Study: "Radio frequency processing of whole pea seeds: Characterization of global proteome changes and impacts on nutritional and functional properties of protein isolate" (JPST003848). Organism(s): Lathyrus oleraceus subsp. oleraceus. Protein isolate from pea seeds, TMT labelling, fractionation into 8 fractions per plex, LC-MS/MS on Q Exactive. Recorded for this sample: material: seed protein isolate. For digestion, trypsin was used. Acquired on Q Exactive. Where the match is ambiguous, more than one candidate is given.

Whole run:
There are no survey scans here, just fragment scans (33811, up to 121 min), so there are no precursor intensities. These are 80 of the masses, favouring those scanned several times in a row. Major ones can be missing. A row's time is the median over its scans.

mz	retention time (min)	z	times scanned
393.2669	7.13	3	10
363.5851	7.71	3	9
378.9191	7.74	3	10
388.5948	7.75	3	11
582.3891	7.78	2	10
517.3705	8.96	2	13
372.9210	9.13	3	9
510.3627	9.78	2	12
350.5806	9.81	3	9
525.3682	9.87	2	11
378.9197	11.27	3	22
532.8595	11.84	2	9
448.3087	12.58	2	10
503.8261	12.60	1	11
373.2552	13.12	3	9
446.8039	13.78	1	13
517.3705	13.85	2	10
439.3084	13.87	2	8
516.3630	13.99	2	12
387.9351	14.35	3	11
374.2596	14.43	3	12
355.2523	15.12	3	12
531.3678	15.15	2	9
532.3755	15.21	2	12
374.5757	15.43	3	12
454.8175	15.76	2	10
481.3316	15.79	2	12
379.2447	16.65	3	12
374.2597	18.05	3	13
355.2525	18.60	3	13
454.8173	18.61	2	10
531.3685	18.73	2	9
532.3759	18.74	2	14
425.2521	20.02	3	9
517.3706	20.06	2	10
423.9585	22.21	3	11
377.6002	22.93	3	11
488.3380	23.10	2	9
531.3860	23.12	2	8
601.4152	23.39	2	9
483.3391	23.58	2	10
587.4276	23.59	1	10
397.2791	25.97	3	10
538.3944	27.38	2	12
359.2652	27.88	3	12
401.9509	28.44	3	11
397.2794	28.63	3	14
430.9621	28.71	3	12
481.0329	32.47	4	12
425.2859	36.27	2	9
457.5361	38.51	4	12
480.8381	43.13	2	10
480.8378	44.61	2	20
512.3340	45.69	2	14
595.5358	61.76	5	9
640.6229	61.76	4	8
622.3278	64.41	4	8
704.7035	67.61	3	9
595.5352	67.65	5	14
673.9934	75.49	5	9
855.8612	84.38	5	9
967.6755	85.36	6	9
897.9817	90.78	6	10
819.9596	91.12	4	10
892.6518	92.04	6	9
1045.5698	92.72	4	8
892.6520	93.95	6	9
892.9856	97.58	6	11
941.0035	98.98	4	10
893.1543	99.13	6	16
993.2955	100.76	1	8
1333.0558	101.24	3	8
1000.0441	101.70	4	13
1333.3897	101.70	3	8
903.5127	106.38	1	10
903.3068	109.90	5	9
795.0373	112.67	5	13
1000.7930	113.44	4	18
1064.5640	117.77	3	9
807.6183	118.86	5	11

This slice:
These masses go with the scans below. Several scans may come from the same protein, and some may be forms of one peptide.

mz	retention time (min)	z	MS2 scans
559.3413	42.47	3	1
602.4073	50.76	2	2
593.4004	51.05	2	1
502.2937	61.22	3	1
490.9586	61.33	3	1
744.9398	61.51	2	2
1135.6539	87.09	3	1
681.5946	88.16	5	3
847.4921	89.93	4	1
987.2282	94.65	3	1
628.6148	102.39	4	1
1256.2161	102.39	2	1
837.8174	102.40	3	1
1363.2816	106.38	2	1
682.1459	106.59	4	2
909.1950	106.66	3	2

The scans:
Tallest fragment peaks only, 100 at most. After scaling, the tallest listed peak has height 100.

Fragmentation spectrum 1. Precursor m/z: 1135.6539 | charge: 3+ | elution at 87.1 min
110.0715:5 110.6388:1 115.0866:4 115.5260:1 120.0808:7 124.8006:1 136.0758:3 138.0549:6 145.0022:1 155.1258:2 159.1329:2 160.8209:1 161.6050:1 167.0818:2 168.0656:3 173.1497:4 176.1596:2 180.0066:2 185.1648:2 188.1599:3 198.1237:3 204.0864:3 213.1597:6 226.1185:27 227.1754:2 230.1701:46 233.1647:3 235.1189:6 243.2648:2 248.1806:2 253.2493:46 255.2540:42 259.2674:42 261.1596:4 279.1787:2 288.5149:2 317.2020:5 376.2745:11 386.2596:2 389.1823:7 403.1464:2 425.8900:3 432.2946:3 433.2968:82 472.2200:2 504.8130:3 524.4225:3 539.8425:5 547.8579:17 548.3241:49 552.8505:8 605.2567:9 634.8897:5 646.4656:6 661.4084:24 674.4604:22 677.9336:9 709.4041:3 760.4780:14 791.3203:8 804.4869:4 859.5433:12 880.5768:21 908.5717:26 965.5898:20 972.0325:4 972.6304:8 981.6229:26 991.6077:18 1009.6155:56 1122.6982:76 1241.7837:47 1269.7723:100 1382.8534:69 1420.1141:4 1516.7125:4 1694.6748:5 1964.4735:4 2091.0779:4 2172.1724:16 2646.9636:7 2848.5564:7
Best candidate: [TMT6plex]-SK[TMT6plex]PHTLFLPQYTDADFILVVLN[Deamidated]GK[TMT6plex] 99%
Protein: Vicilin 47k (vc-2, D3VNE2)
Marked peaks:
110.0715,immonium H
120.0808,immonium F
136.0758,immonium Y
185.1648,internal LV-CO
198.1237,internal PQ-CO
213.1597,internal LV
226.1185,internal PQ
227.1754,internal IL
230.1701,cleaved tag
233.1647,internal LF-CO
235.1189,internal PH
261.1596,internal LF
317.2020,b1
376.2745,y1
386.2596,b3++
389.1823,internal PQY
403.1464,internal TDAD
433.2968,y2
548.3241,y3
552.8505,b6-H2O++
605.2567,internal PQYTD
646.4656,a2
661.4084,y4
674.4604,b2
709.4041,internal PHTLFL
760.4780,y5
804.4869,b10++
859.5433,y6
880.5768,a4
908.5717,b4
972.6304,y7
981.6229,a5
991.6077,b5-H2O
1009.6155,b5
1122.6982,b6
1241.7837,a7
1269.7723,b7
1382.8534,b8

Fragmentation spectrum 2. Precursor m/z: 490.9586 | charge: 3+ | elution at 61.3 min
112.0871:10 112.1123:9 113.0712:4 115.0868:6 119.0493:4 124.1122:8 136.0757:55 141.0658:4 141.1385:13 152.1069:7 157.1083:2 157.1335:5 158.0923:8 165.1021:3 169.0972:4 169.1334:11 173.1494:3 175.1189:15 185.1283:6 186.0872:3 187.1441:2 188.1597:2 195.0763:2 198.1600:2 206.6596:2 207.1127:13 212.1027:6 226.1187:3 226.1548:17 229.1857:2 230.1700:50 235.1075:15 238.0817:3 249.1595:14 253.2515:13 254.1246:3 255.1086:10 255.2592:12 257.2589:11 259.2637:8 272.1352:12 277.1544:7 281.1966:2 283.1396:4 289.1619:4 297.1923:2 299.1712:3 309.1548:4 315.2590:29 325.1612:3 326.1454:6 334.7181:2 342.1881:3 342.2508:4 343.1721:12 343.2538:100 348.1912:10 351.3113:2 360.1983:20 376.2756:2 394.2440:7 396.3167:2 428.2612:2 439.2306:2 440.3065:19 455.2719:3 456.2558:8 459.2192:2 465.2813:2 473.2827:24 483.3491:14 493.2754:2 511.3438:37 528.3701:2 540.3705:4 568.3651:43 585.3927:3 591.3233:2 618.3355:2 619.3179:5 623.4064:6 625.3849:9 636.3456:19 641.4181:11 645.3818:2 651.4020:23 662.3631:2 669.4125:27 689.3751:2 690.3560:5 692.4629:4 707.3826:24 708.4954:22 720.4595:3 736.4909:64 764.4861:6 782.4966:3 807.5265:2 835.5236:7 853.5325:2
Best candidate: not identified

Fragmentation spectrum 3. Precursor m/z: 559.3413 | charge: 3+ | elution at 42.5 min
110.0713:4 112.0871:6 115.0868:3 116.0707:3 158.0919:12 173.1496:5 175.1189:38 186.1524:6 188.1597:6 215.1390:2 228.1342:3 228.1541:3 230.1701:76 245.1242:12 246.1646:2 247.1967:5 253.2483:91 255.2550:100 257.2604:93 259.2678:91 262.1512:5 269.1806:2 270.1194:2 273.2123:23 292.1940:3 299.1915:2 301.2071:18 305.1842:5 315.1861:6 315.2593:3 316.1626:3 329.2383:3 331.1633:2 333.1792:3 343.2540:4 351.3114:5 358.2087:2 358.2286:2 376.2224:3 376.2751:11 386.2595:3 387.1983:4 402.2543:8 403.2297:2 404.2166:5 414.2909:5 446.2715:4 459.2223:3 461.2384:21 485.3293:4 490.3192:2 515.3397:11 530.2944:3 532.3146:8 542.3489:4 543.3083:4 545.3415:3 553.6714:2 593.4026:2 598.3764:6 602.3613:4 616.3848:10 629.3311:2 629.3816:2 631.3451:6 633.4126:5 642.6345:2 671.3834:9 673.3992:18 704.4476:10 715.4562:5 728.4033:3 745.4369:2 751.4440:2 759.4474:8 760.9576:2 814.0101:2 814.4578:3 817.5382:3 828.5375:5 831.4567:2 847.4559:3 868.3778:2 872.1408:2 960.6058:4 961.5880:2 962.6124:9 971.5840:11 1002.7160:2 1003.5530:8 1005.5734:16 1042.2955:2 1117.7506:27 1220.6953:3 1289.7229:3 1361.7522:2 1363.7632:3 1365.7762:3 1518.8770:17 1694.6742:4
Best candidate: [TMT6plex]-ATLTVLK[TMT6plex]SNDR 90%
Protein: Vicilin 47k (vc-2, D3VNE2)
Marked peaks:
112.0871,immonium R-NH3
158.0919,y1-NH3
175.1189,y1
230.1701,cleaved tag
273.2123,a1
301.2071,b1
402.2543,b2
515.3397,b3
553.6714,parent-NH3+++
593.4026,b7++
598.3764,b4-H2O
616.3848,b4
715.4562,b5
751.4440,b10++
828.5375,b6
831.4567,y5-NH3

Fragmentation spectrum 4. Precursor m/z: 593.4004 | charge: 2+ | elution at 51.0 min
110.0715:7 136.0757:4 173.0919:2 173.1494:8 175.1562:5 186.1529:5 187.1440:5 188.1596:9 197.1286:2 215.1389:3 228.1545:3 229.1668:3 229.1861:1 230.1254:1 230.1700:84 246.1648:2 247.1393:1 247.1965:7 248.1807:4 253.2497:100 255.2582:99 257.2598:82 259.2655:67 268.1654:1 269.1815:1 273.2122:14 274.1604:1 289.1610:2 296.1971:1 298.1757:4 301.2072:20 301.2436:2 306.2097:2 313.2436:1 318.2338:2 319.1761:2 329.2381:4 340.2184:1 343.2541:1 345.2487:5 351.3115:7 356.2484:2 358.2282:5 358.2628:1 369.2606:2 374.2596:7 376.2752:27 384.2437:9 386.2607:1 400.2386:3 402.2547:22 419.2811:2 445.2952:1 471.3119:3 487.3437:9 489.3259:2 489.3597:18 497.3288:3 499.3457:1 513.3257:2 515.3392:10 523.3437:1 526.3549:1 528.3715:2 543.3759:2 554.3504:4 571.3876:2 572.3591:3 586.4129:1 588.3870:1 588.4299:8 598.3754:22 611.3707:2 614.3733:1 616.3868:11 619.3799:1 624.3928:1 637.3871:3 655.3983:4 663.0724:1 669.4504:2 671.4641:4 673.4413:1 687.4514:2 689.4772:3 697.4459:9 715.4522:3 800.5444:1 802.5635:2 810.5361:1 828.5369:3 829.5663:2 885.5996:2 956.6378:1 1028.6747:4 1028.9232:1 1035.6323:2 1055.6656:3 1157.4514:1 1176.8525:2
Relative to scan 3, this peptide measures about 490.22 Da lighter. The peaks in common include that scan's b1, b2 and b3.
Best candidate: [TMT6plex]-ATLT[Dehydrated]VLK[TMT6plex] 75%; alternatively [TMT6plex]-AT[Dehydrated]LTVLK[TMT6plex] 15%
Protein: Vicilin 47k (vc-2, D3VNE2)
Marked peaks (top candidate):
230.1700,cleaved tag
273.2122,a1
296.1971,internal LT[Dehydrated]V
298.1757,internal TLT[Dehydrated]
301.2072,b1
358.2628,y1-H2O
374.2596,a2
376.2752,y1
384.2437,b2-H2O
402.2547,b2
487.3437,a3
489.3597,y2
497.3288,b3-H2O
515.3392,b3
588.4299,y3
598.3754,b4
669.4504,a5
671.4641,y4
697.4459,b5
810.5361,b6
885.5996,y6

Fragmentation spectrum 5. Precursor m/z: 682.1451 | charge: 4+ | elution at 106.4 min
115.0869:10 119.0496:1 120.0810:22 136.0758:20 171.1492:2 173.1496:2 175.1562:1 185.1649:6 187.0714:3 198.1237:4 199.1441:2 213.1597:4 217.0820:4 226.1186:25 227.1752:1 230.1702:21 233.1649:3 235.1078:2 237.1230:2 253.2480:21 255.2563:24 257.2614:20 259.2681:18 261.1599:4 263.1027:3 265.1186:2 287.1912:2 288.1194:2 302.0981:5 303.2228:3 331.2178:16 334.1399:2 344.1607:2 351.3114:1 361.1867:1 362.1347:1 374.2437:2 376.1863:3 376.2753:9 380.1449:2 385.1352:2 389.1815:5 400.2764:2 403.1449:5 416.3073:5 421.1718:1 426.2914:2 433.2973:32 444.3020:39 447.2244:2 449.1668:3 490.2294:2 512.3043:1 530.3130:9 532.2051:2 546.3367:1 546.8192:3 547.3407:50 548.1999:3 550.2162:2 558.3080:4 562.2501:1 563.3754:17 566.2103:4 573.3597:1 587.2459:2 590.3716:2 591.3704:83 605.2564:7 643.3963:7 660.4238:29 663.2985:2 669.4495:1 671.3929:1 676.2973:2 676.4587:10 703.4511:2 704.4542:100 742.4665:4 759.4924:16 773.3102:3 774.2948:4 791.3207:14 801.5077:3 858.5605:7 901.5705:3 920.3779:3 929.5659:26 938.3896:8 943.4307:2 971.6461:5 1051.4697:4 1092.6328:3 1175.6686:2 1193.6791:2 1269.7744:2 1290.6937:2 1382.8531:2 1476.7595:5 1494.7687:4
Best candidate: [TMT6plex]-TLFLPQYTDADFILVVLNGK[TMT6plex] 99%
Protein: Vicilin 47k (vc-2, D3VNE2)
Marked peaks:
120.0810,immonium F
136.0758,immonium Y
171.1492,internal VV-CO
185.1649,internal LV-CO
187.0714,internal DA
198.1237,internal PQ-CO
199.1441,internal VV
213.1597,internal LV
217.0820,internal TD
226.1186,internal PQ
227.1752,internal IL
230.1702,cleaved tag
233.1649,internal LF-CO
235.1078,internal DF-CO
237.1230,internal YT-CO
261.1599,internal LF
263.1027,internal DF
265.1186,internal YT
288.1194,internal TDA
302.0981,internal DAD
303.2228,a1
331.2178,b1
334.1399,internal ADF
362.1347,internal YTD-H2O
374.2437,internal LFL
376.1863,internal DFI
376.2753,y1
380.1449,internal YTD
389.1815,internal PQY
403.1449,internal TDAD
416.3073,a2
426.2914,b2-H2O
433.2973,y2
444.3020,b2
447.2244,internal ADFI
449.1668,internal DADF
490.2294,internal PQYT
530.3130,y3-NH3
547.3407,y3
563.3754,a3
573.3597,b3-H2O
591.3704,b3
605.2564,internal PQYTD
643.3963,y4-NH3
660.4238,y4
676.2973,internal PQYTDA
676.4587,a4
704.4542,b4
742.4665,y5-NH3
759.4924,y5
801.5077,b5
858.5605,y6
901.5705,a6
929.5659,b6
971.6461,y7
1092.6328,b7
1175.6686,b8-H2O
1193.6791,b8
1290.6937,b9-H2O
1476.7595,b11-H2O
1494.7687,b11

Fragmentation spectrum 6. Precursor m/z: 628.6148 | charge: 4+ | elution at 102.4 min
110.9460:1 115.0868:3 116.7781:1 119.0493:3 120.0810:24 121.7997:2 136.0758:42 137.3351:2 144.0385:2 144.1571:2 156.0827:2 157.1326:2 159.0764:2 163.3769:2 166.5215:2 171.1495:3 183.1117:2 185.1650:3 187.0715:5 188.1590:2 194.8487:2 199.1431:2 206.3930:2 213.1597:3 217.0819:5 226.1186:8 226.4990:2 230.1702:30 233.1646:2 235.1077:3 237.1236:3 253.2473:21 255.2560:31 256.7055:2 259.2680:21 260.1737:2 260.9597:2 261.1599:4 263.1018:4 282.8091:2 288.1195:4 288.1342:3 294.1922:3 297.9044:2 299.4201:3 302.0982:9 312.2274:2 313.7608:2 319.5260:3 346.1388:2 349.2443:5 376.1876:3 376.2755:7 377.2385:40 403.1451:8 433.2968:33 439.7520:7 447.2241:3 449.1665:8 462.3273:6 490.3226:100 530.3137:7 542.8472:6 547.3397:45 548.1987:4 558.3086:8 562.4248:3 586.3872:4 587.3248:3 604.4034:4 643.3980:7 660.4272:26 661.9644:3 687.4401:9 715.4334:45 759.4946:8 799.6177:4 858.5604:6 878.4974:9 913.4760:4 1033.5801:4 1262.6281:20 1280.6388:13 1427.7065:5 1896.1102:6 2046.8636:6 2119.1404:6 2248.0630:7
Against scan 5, the neutral mass is about 214.12 Da lighter. Recurring here: scan 5's y1, y2, y3, y4, y5 and y6. Shifted by that mass: scan 5's b4 to 490.3226 (b2 here), b6 to 715.4334 (b4 here), b7 to 878.4974 (b5 here), b11 to 1280.6388 (b9 here).
Best candidate: [TMT6plex]-FLPQYTDADFILVVLNGK[TMT6plex] 99%
Protein: Vicilin 47k (vc-2, D3VNE2)
Marked peaks:
120.0810,immonium F
136.0758,immonium Y
159.0764,internal DA-CO
171.1495,internal VV-CO
185.1650,internal LV-CO
187.0715,internal DA
199.1431,internal VV
213.1597,internal LV
217.0819,internal TD
226.1186,internal PQ
230.1702,cleaved tag
233.1646,internal FI-CO
235.1077,internal DF-CO
261.1599,internal FI
263.1018,internal DF
288.1195,internal TDA
302.0982,internal DAD
312.2274,internal LVV
349.2443,a1
376.1876,internal DFI
376.2755,y1
377.2385,b1
403.1451,internal TDAD
433.2968,y2
447.2241,internal ADFI
449.1665,internal DADF
462.3273,a2
490.3226,b2
530.3137,y3-NH3
547.3397,y3
643.3980,y4-NH3
660.4272,y4
687.4401,a4
715.4334,b4
759.4946,y5
858.5604,y6
878.4974,b5
1262.6281,b9-H2O
1280.6388,b9
1427.7065,b10
2119.1404,b17-NH3

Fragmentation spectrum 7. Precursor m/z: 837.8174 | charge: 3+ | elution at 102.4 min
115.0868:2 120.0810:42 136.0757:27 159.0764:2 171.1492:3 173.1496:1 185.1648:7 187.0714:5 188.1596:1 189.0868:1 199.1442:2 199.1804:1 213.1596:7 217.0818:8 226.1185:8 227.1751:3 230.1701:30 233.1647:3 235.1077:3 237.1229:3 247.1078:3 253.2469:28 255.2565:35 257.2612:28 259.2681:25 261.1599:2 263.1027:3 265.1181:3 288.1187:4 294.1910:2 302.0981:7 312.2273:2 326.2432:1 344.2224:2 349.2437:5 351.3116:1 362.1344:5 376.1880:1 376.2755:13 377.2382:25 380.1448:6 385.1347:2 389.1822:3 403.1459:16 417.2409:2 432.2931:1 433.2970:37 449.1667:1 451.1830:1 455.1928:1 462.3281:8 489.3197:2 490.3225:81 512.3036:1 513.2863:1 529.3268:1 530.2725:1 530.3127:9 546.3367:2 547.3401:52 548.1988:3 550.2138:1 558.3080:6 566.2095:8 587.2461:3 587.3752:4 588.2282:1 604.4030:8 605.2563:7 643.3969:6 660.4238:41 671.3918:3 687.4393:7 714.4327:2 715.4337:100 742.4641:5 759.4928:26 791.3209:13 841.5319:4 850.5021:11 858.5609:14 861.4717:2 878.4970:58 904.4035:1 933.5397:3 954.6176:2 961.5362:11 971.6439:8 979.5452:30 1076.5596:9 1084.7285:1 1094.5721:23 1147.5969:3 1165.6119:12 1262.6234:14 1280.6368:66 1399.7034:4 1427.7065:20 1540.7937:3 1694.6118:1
Same neutral mass as scan 6, in a different charge state and at about the same time. Recurring here: that scan's b9, b10, y1, y2, y3, y4, y5 and y6.
Best candidate: [TMT6plex]-FLPQYTDADFILVVLNGK[TMT6plex] 99%
Protein: Vicilin 47k (vc-2, D3VNE2)
Marked peaks:
120.0810,immonium F
136.0757,immonium Y
159.0764,internal DA-CO
171.1492,internal VV-CO
185.1648,internal LV-CO
187.0714,internal DA
189.0868,internal TD-CO
199.1442,internal VV
199.1804,internal IL-CO
213.1596,internal LV
217.0818,internal TD
226.1185,internal PQ
227.1751,internal IL
230.1701,cleaved tag
233.1647,internal FI-CO
235.1077,internal DF-CO
237.1229,internal YT-CO
247.1078,internal YT-H2O
261.1599,internal FI
263.1027,internal DF
265.1181,internal YT
288.1187,internal TDA
302.0981,internal DAD
312.2273,internal LVV
326.2432,internal ILV
349.2437,a1
362.1344,internal YTD-H2O
376.1880,internal DFI
376.2755,y1
377.2382,b1
380.1448,internal YTD
389.1822,internal PQY
403.1459,internal TDAD
433.2970,y2
449.1667,internal DADF
451.1830,internal YTDA
462.3281,a2
490.3225,b2
529.3268,y3-H2O
530.3127,y3-NH3
547.3401,y3
587.3752,b3
605.2563,internal PQYTD
643.3969,y4-NH3
660.4238,y4
687.4393,a4
715.4337,b4
742.4641,y5-NH3
759.4928,y5
841.5319,y6-NH3
850.5021,a5
858.5609,y6
861.4717,b5-NH3
878.4970,b5
954.6176,y7-NH3
961.5362,b6-H2O
971.6439,y7
979.5452,b6
1076.5596,b7-H2O
1084.7285,y8
1094.5721,b7
1147.5969,b8-H2O
1165.6119,b8
1262.6234,b9-H2O
1280.6368,b9
1399.7034,a10
1427.7065,b10
1540.7937,b11

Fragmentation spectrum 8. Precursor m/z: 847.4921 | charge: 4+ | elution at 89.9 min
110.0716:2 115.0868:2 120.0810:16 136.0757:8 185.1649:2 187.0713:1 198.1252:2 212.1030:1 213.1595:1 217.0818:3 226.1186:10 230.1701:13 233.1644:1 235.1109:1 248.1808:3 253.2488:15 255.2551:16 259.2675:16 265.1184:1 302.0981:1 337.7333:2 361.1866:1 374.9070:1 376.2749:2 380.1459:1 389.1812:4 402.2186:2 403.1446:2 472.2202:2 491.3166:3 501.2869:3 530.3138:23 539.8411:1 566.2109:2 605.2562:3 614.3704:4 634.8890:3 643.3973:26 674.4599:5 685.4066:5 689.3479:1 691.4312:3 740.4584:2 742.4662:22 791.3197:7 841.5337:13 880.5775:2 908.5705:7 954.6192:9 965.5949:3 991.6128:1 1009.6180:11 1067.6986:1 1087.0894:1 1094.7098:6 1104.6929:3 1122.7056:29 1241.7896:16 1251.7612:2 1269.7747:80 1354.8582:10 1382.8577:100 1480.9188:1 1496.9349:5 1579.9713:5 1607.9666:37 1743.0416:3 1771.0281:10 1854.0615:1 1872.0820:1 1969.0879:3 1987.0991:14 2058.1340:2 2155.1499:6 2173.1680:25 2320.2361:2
Against scan 1, the neutral mass is about 18.00 Da lighter. Shared peaks include that scan's b2, b4, b5, b6, b7, b8 and y1. Moved by the same mass: scan 1's y3 to 530.3138, y4 to 643.3973, y5 to 742.4662, y6 to 841.5337, y7 to 954.6192.
Best candidate: [TMT6plex]-SK[TMT6plex]PHTLFLPQYTDADFILVVLN[Ammonia-loss]GK[TMT6plex] 75%
Protein: Vicilin 47k (vc-2, D3VNE2), if the peptide is right
Marked peaks:
110.0716,immonium H
120.0810,immonium F
136.0757,immonium Y
185.1649,internal LV-CO
187.0713,internal DA
198.1252,internal PQ-CO
213.1595,internal LV
217.0818,internal TD
226.1186,internal PQ
230.1701,cleaved tag
265.1184,internal YT
302.0981,internal DAD
337.7333,b2++
374.9070,b6+++
376.2749,y1
380.1459,internal YTD
389.1812,internal PQY
403.1446,internal TDAD
530.3138,y3
605.2562,internal PQYTD
643.3973,y4
674.4599,b2
740.4584,b9++
742.4662,y5
841.5337,y6
880.5775,a4
908.5705,b4
954.6192,y7
991.6128,b5-H2O
1009.6180,b5
1067.6986,y8
1087.0894,b15++
1094.7098,a6
1104.6929,b6-H2O
1122.7056,b6
1251.7612,b7-H2O
1269.7747,b7
1354.8582,a8
1382.8577,b8
1579.9713,a10
1607.9666,b10
1743.0416,a11
1771.0281,b11
1854.0615,b12-H2O
1872.0820,b12
1969.0879,b13-H2O
1987.0991,b13
2058.1340,b14
2155.1499,b15-H2O
2173.1680,b15
2320.2361,b16

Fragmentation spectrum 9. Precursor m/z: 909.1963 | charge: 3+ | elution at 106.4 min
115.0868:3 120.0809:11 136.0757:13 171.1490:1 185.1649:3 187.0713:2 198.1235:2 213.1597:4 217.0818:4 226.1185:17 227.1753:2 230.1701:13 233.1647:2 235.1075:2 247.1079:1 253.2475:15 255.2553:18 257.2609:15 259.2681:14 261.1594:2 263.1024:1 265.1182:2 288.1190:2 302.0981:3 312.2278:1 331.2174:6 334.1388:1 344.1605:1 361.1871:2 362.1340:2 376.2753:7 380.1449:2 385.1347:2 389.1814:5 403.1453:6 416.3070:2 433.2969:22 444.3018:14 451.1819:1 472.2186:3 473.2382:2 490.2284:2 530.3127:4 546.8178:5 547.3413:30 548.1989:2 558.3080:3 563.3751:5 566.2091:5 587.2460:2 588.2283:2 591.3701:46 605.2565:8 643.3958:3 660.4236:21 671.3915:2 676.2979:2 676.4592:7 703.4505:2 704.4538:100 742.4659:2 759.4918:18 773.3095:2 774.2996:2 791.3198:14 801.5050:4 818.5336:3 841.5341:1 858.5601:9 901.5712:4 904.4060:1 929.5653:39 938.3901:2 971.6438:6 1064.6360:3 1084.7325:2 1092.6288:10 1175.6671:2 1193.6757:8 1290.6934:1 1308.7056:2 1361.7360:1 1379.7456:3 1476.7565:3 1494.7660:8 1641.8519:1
The same neutral mass as scan 5, at another charge and at about the same time. Shared peaks include scan 5's b11, y1, y2, y3, y4, y5, y6 and y7.
Best candidate: [TMT6plex]-TLFLPQYTDADFILVVLNGK[TMT6plex] 99%
Protein: Vicilin 47k (vc-2, D3VNE2)
Marked peaks:
120.0809,immonium F
136.0757,immonium Y
185.1649,internal LV-CO
187.0713,internal DA
198.1235,internal PQ-CO
213.1597,internal LV
217.0818,internal TD
226.1185,internal PQ
227.1753,internal IL
230.1701,cleaved tag
233.1647,internal LF-CO
235.1075,internal DF-CO
247.1079,internal YT-H2O
261.1594,internal LF
263.1024,internal DF
265.1182,internal YT
288.1190,internal TDA
302.0981,internal DAD
312.2278,internal LVV
331.2174,b1
334.1388,internal ADF
362.1340,internal YTD-H2O
376.2753,y1
380.1449,internal YTD
389.1814,internal PQY
403.1453,internal TDAD
416.3070,a2
433.2969,y2
444.3018,b2
451.1819,internal YTDA
490.2284,internal PQYT
530.3127,y3-NH3
547.3413,y3
563.3751,a3
591.3701,b3
605.2565,internal PQYTD
643.3958,y4-NH3
660.4236,y4
676.2979,internal PQYTDA
676.4592,a4
704.4538,b4
742.4659,y5-NH3
759.4918,y5
801.5050,b5
841.5341,y6-NH3
858.5601,y6
901.5712,a6
929.5653,b6
971.6438,y7
1064.6360,a7
1084.7325,y8
1092.6288,b7
1175.6671,b8-H2O
1193.6757,b8
1290.6934,b9-H2O
1308.7056,b9
1361.7360,b10-H2O
1379.7456,b10
1476.7565,b11-H2O
1494.7660,b11

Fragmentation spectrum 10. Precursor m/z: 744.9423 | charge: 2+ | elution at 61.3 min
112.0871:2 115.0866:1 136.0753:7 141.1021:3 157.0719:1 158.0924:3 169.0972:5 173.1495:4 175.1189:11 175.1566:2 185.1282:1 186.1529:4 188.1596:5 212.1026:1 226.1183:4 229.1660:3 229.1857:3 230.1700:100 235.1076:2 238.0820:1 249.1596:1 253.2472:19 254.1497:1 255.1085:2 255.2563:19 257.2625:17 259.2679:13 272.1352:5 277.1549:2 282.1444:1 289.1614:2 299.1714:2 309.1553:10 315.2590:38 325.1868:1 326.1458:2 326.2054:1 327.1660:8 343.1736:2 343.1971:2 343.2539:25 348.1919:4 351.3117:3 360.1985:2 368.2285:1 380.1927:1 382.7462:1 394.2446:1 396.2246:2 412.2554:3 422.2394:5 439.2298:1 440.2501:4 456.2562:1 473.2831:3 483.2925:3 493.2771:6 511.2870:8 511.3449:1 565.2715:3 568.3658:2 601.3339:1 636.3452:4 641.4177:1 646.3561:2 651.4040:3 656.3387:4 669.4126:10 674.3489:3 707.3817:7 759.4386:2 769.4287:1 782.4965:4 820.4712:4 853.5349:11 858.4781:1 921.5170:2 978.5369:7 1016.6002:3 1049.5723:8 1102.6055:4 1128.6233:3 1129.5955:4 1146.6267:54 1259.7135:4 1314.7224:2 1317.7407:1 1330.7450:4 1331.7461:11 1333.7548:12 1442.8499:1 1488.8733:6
Best candidate: [TMT6plex]-LPAGTIAYLANR 99%
Protein: Vicilin 47k (vc-2, D3VNE2)
Marked peaks:
112.0871,immonium R-NH3
136.0753,immonium Y
158.0924,y1-NH3
175.1189,y1
226.1183,internal PAG
230.1700,cleaved tag
272.1352,y2-NH3
289.1614,y2
299.1714,internal LAN
315.2590,a1
327.1660,internal PAGT
343.1736,y3-NH3
343.1971,internal AGTI
343.2539,b1
348.1919,internal IAY
360.1985,y3
440.2501,internal PAGTI
456.2562,y4-NH3
473.2831,y4
511.2870,internal PAGTIA
511.3449,b3
568.3658,b4
636.3452,y5
641.4177,a5
651.4040,b5-H2O
669.4126,b5
707.3817,y6
782.4965,b6
820.4712,y7
853.5349,b7
921.5170,y8
978.5369,y9
1016.6002,b8
1049.5723,y10
1128.6233,y11-H2O
1129.5955,y11-NH3
1146.6267,y11
1488.8733,parent

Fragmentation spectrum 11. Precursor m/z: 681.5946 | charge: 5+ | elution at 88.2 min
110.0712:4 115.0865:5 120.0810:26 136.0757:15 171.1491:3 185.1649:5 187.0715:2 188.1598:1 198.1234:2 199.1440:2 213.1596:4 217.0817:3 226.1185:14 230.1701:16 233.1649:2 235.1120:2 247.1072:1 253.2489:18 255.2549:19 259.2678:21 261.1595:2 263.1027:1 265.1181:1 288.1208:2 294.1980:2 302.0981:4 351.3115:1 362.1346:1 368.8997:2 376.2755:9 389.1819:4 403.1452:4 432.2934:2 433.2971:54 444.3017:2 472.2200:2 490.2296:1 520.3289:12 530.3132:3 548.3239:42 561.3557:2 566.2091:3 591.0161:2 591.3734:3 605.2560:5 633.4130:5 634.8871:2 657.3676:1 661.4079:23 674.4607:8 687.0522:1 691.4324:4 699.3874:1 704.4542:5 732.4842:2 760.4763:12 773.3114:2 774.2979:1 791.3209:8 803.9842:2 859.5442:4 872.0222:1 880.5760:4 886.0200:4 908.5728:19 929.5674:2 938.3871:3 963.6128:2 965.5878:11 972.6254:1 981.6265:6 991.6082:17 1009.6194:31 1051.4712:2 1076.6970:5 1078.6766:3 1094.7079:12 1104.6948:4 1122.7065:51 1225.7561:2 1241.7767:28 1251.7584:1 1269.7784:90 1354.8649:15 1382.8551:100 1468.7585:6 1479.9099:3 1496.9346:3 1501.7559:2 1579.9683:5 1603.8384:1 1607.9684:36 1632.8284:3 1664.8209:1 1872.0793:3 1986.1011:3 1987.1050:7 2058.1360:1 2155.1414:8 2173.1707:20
Against scan 1, the neutral mass is about 1.00 Da lighter. The peaks in common include scan 1's b2, b4, b5, b6, b7, b8, y1 and y2.
Best candidate: [TMT6plex]-SK[TMT6plex]PHTLFLPQYTDADFILVVLNGK[TMT6plex] 90%
Protein: Vicilin 47k (vc-2, D3VNE2)
Marked peaks:
110.0712,immonium H
120.0810,immonium F
136.0757,immonium Y
171.1491,internal VV-CO
185.1649,internal LV-CO
187.0715,internal DA
198.1234,internal PQ-CO
199.1440,internal VV
213.1596,internal LV
217.0817,internal TD
226.1185,internal PQ
230.1701,cleaved tag
233.1649,internal LF-CO
247.1072,internal YT-H2O
261.1595,internal LF
263.1027,internal DF
265.1181,internal YT
288.1208,internal TDA
302.0981,internal DAD
376.2755,y1
389.1819,internal PQY
403.1452,internal TDAD
433.2971,y2
490.2296,internal PQYT
530.3132,y3-NH3
591.0161,b11+++
605.2560,internal PQYTD
674.4607,b2
880.5760,a4
886.0200,b11++
908.5728,b4
981.6265,a5
991.6082,b5-H2O
1009.6194,b5
1094.7079,a6
1104.6948,b6-H2O
1122.7065,b6
1241.7767,a7
1251.7584,b7-H2O
1269.7784,b7
1354.8649,a8
1382.8551,b8
1479.9099,b9
1579.9683,a10
1607.9684,b10
1872.0793,b12
1987.1050,b13
2058.1360,b14
2173.1707,b15

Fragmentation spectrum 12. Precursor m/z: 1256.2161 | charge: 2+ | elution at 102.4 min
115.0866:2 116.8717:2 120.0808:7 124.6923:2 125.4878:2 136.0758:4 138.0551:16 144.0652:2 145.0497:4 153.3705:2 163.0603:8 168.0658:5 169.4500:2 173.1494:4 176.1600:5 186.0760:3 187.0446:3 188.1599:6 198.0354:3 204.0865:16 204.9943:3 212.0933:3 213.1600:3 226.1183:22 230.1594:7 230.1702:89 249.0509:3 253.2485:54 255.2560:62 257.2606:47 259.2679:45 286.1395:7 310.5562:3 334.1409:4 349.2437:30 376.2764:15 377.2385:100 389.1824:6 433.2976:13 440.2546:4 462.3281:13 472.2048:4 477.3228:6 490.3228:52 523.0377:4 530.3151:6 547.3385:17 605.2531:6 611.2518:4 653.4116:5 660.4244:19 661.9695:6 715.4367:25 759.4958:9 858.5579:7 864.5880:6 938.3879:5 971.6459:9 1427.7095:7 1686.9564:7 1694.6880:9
The same neutral mass as scan 6, at another charge and at about the same time. Shared peaks include that scan's b4, b10, y1, y2, y3, y4, y5 and y6.
Best candidate: [TMT6plex]-FLPQYTDADFILVVLNGK[TMT6plex] 99%
Protein: Vicilin 47k (vc-2, D3VNE2)
Marked peaks:
120.0808,immonium F
136.0758,immonium Y
230.1702,cleaved tag
334.1409,internal ADF
349.2437,a1
376.2764,y1
377.2385,b1
389.1824,internal PQY
433.2976,y2
462.3281,a2
490.3228,b2
530.3151,y3-NH3
547.3385,y3
605.2531,internal PQYTD
660.4244,y4
715.4367,b4
759.4958,y5
858.5579,y6
971.6459,y7
1427.7095,b10

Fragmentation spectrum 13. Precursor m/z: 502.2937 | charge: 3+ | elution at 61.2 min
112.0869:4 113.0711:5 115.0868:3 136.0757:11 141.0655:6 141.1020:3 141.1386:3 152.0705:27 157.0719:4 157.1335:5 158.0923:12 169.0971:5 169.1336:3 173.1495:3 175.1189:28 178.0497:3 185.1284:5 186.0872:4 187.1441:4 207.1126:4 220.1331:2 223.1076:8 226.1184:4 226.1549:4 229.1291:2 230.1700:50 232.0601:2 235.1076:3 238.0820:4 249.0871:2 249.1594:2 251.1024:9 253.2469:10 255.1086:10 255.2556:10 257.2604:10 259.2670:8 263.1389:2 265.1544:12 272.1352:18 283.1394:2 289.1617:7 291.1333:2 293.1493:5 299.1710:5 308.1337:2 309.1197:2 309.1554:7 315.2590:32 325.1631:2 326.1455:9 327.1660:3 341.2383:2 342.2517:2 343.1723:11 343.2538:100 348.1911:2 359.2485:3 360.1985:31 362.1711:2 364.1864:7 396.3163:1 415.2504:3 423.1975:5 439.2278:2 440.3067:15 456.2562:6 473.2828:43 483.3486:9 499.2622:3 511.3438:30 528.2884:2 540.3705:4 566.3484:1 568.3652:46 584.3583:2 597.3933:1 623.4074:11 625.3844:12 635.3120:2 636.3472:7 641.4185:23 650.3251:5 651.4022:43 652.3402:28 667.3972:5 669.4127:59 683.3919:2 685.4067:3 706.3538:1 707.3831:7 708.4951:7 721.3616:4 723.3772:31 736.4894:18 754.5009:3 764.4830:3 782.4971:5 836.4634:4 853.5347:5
Best candidate: not identified

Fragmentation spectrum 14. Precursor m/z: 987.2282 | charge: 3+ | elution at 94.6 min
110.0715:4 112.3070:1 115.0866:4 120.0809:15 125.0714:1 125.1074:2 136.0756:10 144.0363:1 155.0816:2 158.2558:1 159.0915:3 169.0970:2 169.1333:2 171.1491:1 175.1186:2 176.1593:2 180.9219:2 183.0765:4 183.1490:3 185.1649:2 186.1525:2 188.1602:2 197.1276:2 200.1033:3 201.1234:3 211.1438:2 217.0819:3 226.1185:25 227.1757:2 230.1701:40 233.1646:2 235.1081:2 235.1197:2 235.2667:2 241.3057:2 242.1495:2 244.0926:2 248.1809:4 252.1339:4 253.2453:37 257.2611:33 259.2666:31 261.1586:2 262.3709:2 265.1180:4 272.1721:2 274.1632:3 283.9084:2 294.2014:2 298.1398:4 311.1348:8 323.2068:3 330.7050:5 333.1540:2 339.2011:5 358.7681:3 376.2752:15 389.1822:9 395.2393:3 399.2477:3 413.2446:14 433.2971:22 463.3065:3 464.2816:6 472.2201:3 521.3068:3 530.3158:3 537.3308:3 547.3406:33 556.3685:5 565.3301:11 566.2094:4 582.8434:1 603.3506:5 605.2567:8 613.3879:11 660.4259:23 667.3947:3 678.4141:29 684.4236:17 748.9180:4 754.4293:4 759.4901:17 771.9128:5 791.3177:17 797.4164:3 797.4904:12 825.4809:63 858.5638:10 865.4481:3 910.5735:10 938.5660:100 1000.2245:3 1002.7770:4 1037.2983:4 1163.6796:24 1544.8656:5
Relative to scan 9, this peptide measures about 234.10 Da heavier. Shared peaks include scan 9's y1, y2, y3, y4, y5 and y6. Moved by the same mass: that scan's b3 to 825.4809 (b5 here), b4 to 938.5660 (b6 here), b6 to 1163.6796 (b8 here).
Best candidate: [TMT6plex]-PHTLFLPQYTDADFILVVLNGK[TMT6plex] 99%
Protein: Vicilin 47k (vc-2, D3VNE2)
Marked peaks:
110.0715,immonium H
120.0809,immonium F
136.0756,immonium Y
183.1490,internal LP-CO
211.1438,internal LP
217.0819,internal TD
226.1185,internal PQ
227.1757,internal IL
230.1701,cleaved tag
233.1646,internal LF-CO
261.1586,internal LF
265.1180,internal YT
274.1632,b3-H2O++
330.7050,b4-H2O++
339.2011,internal LPQ
376.2752,y1
389.1822,internal PQY
413.2446,b5++
433.2971,y2
464.2816,b2
530.3158,y3-NH3
537.3308,a3
547.3406,y3
565.3301,b3
605.2567,internal PQYTD
660.4259,y4
678.4141,b4
759.4901,y5
771.9128,b11++
797.4904,a5
825.4809,b5
858.5638,y6
910.5735,a6
938.5660,b6
1163.6796,b8

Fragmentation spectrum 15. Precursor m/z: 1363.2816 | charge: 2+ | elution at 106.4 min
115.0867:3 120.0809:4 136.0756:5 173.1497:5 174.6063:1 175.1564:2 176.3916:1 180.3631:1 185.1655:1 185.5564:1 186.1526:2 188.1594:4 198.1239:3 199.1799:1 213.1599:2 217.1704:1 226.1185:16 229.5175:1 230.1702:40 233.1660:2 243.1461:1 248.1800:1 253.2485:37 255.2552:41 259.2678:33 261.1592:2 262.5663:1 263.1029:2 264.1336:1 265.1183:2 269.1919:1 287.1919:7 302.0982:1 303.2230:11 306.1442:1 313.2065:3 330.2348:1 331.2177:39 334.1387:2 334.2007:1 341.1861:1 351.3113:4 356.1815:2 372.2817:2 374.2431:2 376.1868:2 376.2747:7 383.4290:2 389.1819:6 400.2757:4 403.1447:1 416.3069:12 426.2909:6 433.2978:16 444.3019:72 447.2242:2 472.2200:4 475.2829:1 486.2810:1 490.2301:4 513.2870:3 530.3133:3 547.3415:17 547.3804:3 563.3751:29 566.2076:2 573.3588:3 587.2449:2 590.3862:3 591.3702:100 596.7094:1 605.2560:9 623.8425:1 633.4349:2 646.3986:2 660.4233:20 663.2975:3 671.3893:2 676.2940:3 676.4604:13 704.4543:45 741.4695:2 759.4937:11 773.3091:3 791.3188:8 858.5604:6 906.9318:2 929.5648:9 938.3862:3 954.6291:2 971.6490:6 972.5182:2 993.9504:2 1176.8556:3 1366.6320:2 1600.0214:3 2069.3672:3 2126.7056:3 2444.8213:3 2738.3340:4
Same neutral mass as scan 5, at another charge and at about the same time. The peaks in common include that scan's b6, y1, y2, y3, y4, y5, y6 and y7.
Best candidate: [TMT6plex]-TLFLPQYTDADFILVVLNGK[TMT6plex] 99%
Protein: Vicilin 47k (vc-2, D3VNE2)
Marked peaks:
120.0809,immonium F
136.0756,immonium Y
185.1655,internal LV-CO
198.1239,internal PQ-CO
213.1599,internal LV
226.1185,internal PQ
230.1702,cleaved tag
233.1660,internal LF-CO
261.1592,internal LF
263.1029,internal DF
265.1183,internal YT
302.0982,internal DAD
303.2230,a1
331.2177,b1
334.1387,internal ADF
374.2431,internal LFL
376.1868,internal DFI
376.2747,y1
389.1819,internal PQY
403.1447,internal TDAD
416.3069,a2
426.2909,b2-H2O
433.2978,y2
444.3019,b2
447.2242,internal ADFI
490.2301,internal PQYT
530.3133,y3-NH3
547.3415,y3
563.3751,a3
573.3588,b3-H2O
591.3702,b3
605.2560,internal PQYTD
660.4233,y4
676.2940,internal PQYTDA
676.4604,a4
704.4543,b4
759.4937,y5
858.5604,y6
929.5648,b6
971.6490,y7

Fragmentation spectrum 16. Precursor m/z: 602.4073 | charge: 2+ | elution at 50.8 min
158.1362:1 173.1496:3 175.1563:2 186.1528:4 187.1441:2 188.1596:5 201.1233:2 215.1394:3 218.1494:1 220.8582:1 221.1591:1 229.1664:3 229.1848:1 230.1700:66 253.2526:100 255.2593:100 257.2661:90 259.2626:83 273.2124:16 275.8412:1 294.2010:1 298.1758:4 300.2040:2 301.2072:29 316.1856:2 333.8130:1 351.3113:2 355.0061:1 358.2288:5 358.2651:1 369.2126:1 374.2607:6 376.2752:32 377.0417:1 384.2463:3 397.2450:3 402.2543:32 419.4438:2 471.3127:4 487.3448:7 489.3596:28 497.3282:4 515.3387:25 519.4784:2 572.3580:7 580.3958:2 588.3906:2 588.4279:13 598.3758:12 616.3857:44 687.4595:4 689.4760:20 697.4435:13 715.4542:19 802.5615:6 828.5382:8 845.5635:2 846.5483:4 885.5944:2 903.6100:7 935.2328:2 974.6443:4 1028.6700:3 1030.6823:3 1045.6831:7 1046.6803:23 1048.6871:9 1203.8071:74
Relative to scan 3, the neutral mass is about 472.20 Da lighter. Shared peaks include that scan's b1, b2, b3, b4, b5 and b6.
Best candidate: [TMT6plex]-ATLTVLK[TMT6plex] 99%
Protein: Vicilin 47k (vc-2, D3VNE2)
Marked peaks:
230.1700,cleaved tag
273.2124,a1
298.1758,internal TLT-H2O
301.2072,b1
316.1856,internal TLT
358.2651,y1-H2O
374.2607,a2
376.2752,y1
384.2463,b2-H2O
402.2543,b2
487.3448,a3
489.3596,y2
497.3282,b3-H2O
515.3387,b3
588.3906,a4
588.4279,y3
598.3758,b4-H2O
616.3857,b4
687.4595,a5
689.4760,y4
697.4435,b5-H2O
715.4542,b5
802.5615,y5
828.5382,b6
885.5944,y6-H2O
903.6100,y6
1203.8071,parent

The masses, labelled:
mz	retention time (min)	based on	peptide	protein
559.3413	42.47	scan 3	[TMT6plex]-ATLTVLK[TMT6plex]SNDR	vc-2
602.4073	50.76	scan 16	[TMT6plex]-ATLTVLK[TMT6plex]	vc-2
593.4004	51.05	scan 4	[TMT6plex]-ATLT[Dehydrated]VLK[TMT6plex] (site uncertain)	vc-2
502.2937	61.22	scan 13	not assigned	-
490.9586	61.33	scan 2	not assigned	-
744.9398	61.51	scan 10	[TMT6plex]-LPAGTIAYLANR	vc-2
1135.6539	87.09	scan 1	[TMT6plex]-SK[TMT6plex]PHTLFLPQYTDADFILVVLN[Deamidated]GK[TMT6plex]	vc-2
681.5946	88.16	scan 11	[TMT6plex]-SK[TMT6plex]PHTLFLPQYTDADFILVVLNGK[TMT6plex]	vc-2
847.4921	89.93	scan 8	[TMT6plex]-SK[TMT6plex]PHTLFLPQYTDADFILVVLN[Ammonia-loss]GK[TMT6plex] (uncertain)	vc-2, if the peptide is right
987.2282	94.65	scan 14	[TMT6plex]-PHTLFLPQYTDADFILVVLNGK[TMT6plex]	vc-2
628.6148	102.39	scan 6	[TMT6plex]-FLPQYTDADFILVVLNGK[TMT6plex]	vc-2
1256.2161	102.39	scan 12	[TMT6plex]-FLPQYTDADFILVVLNGK[TMT6plex]	vc-2
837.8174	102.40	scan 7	[TMT6plex]-FLPQYTDADFILVVLNGK[TMT6plex]	vc-2
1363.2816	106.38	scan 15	[TMT6plex]-TLFLPQYTDADFILVVLNGK[TMT6plex]	vc-2
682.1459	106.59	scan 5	[TMT6plex]-TLFLPQYTDADFILVVLNGK[TMT6plex]	vc-2
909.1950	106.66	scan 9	[TMT6plex]-TLFLPQYTDADFILVVLNGK[TMT6plex]	vc-2

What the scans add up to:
- Scans 1, 3, 4, 5, 6, 7, 9, 10, 11, 12, 14, 15 and 16: 7 peptides of Vicilin 47k (vc-2, D3VNE2). These scans cover residues 76-110 and 123-134 of its 438 residues. Scan 8 may belong here too.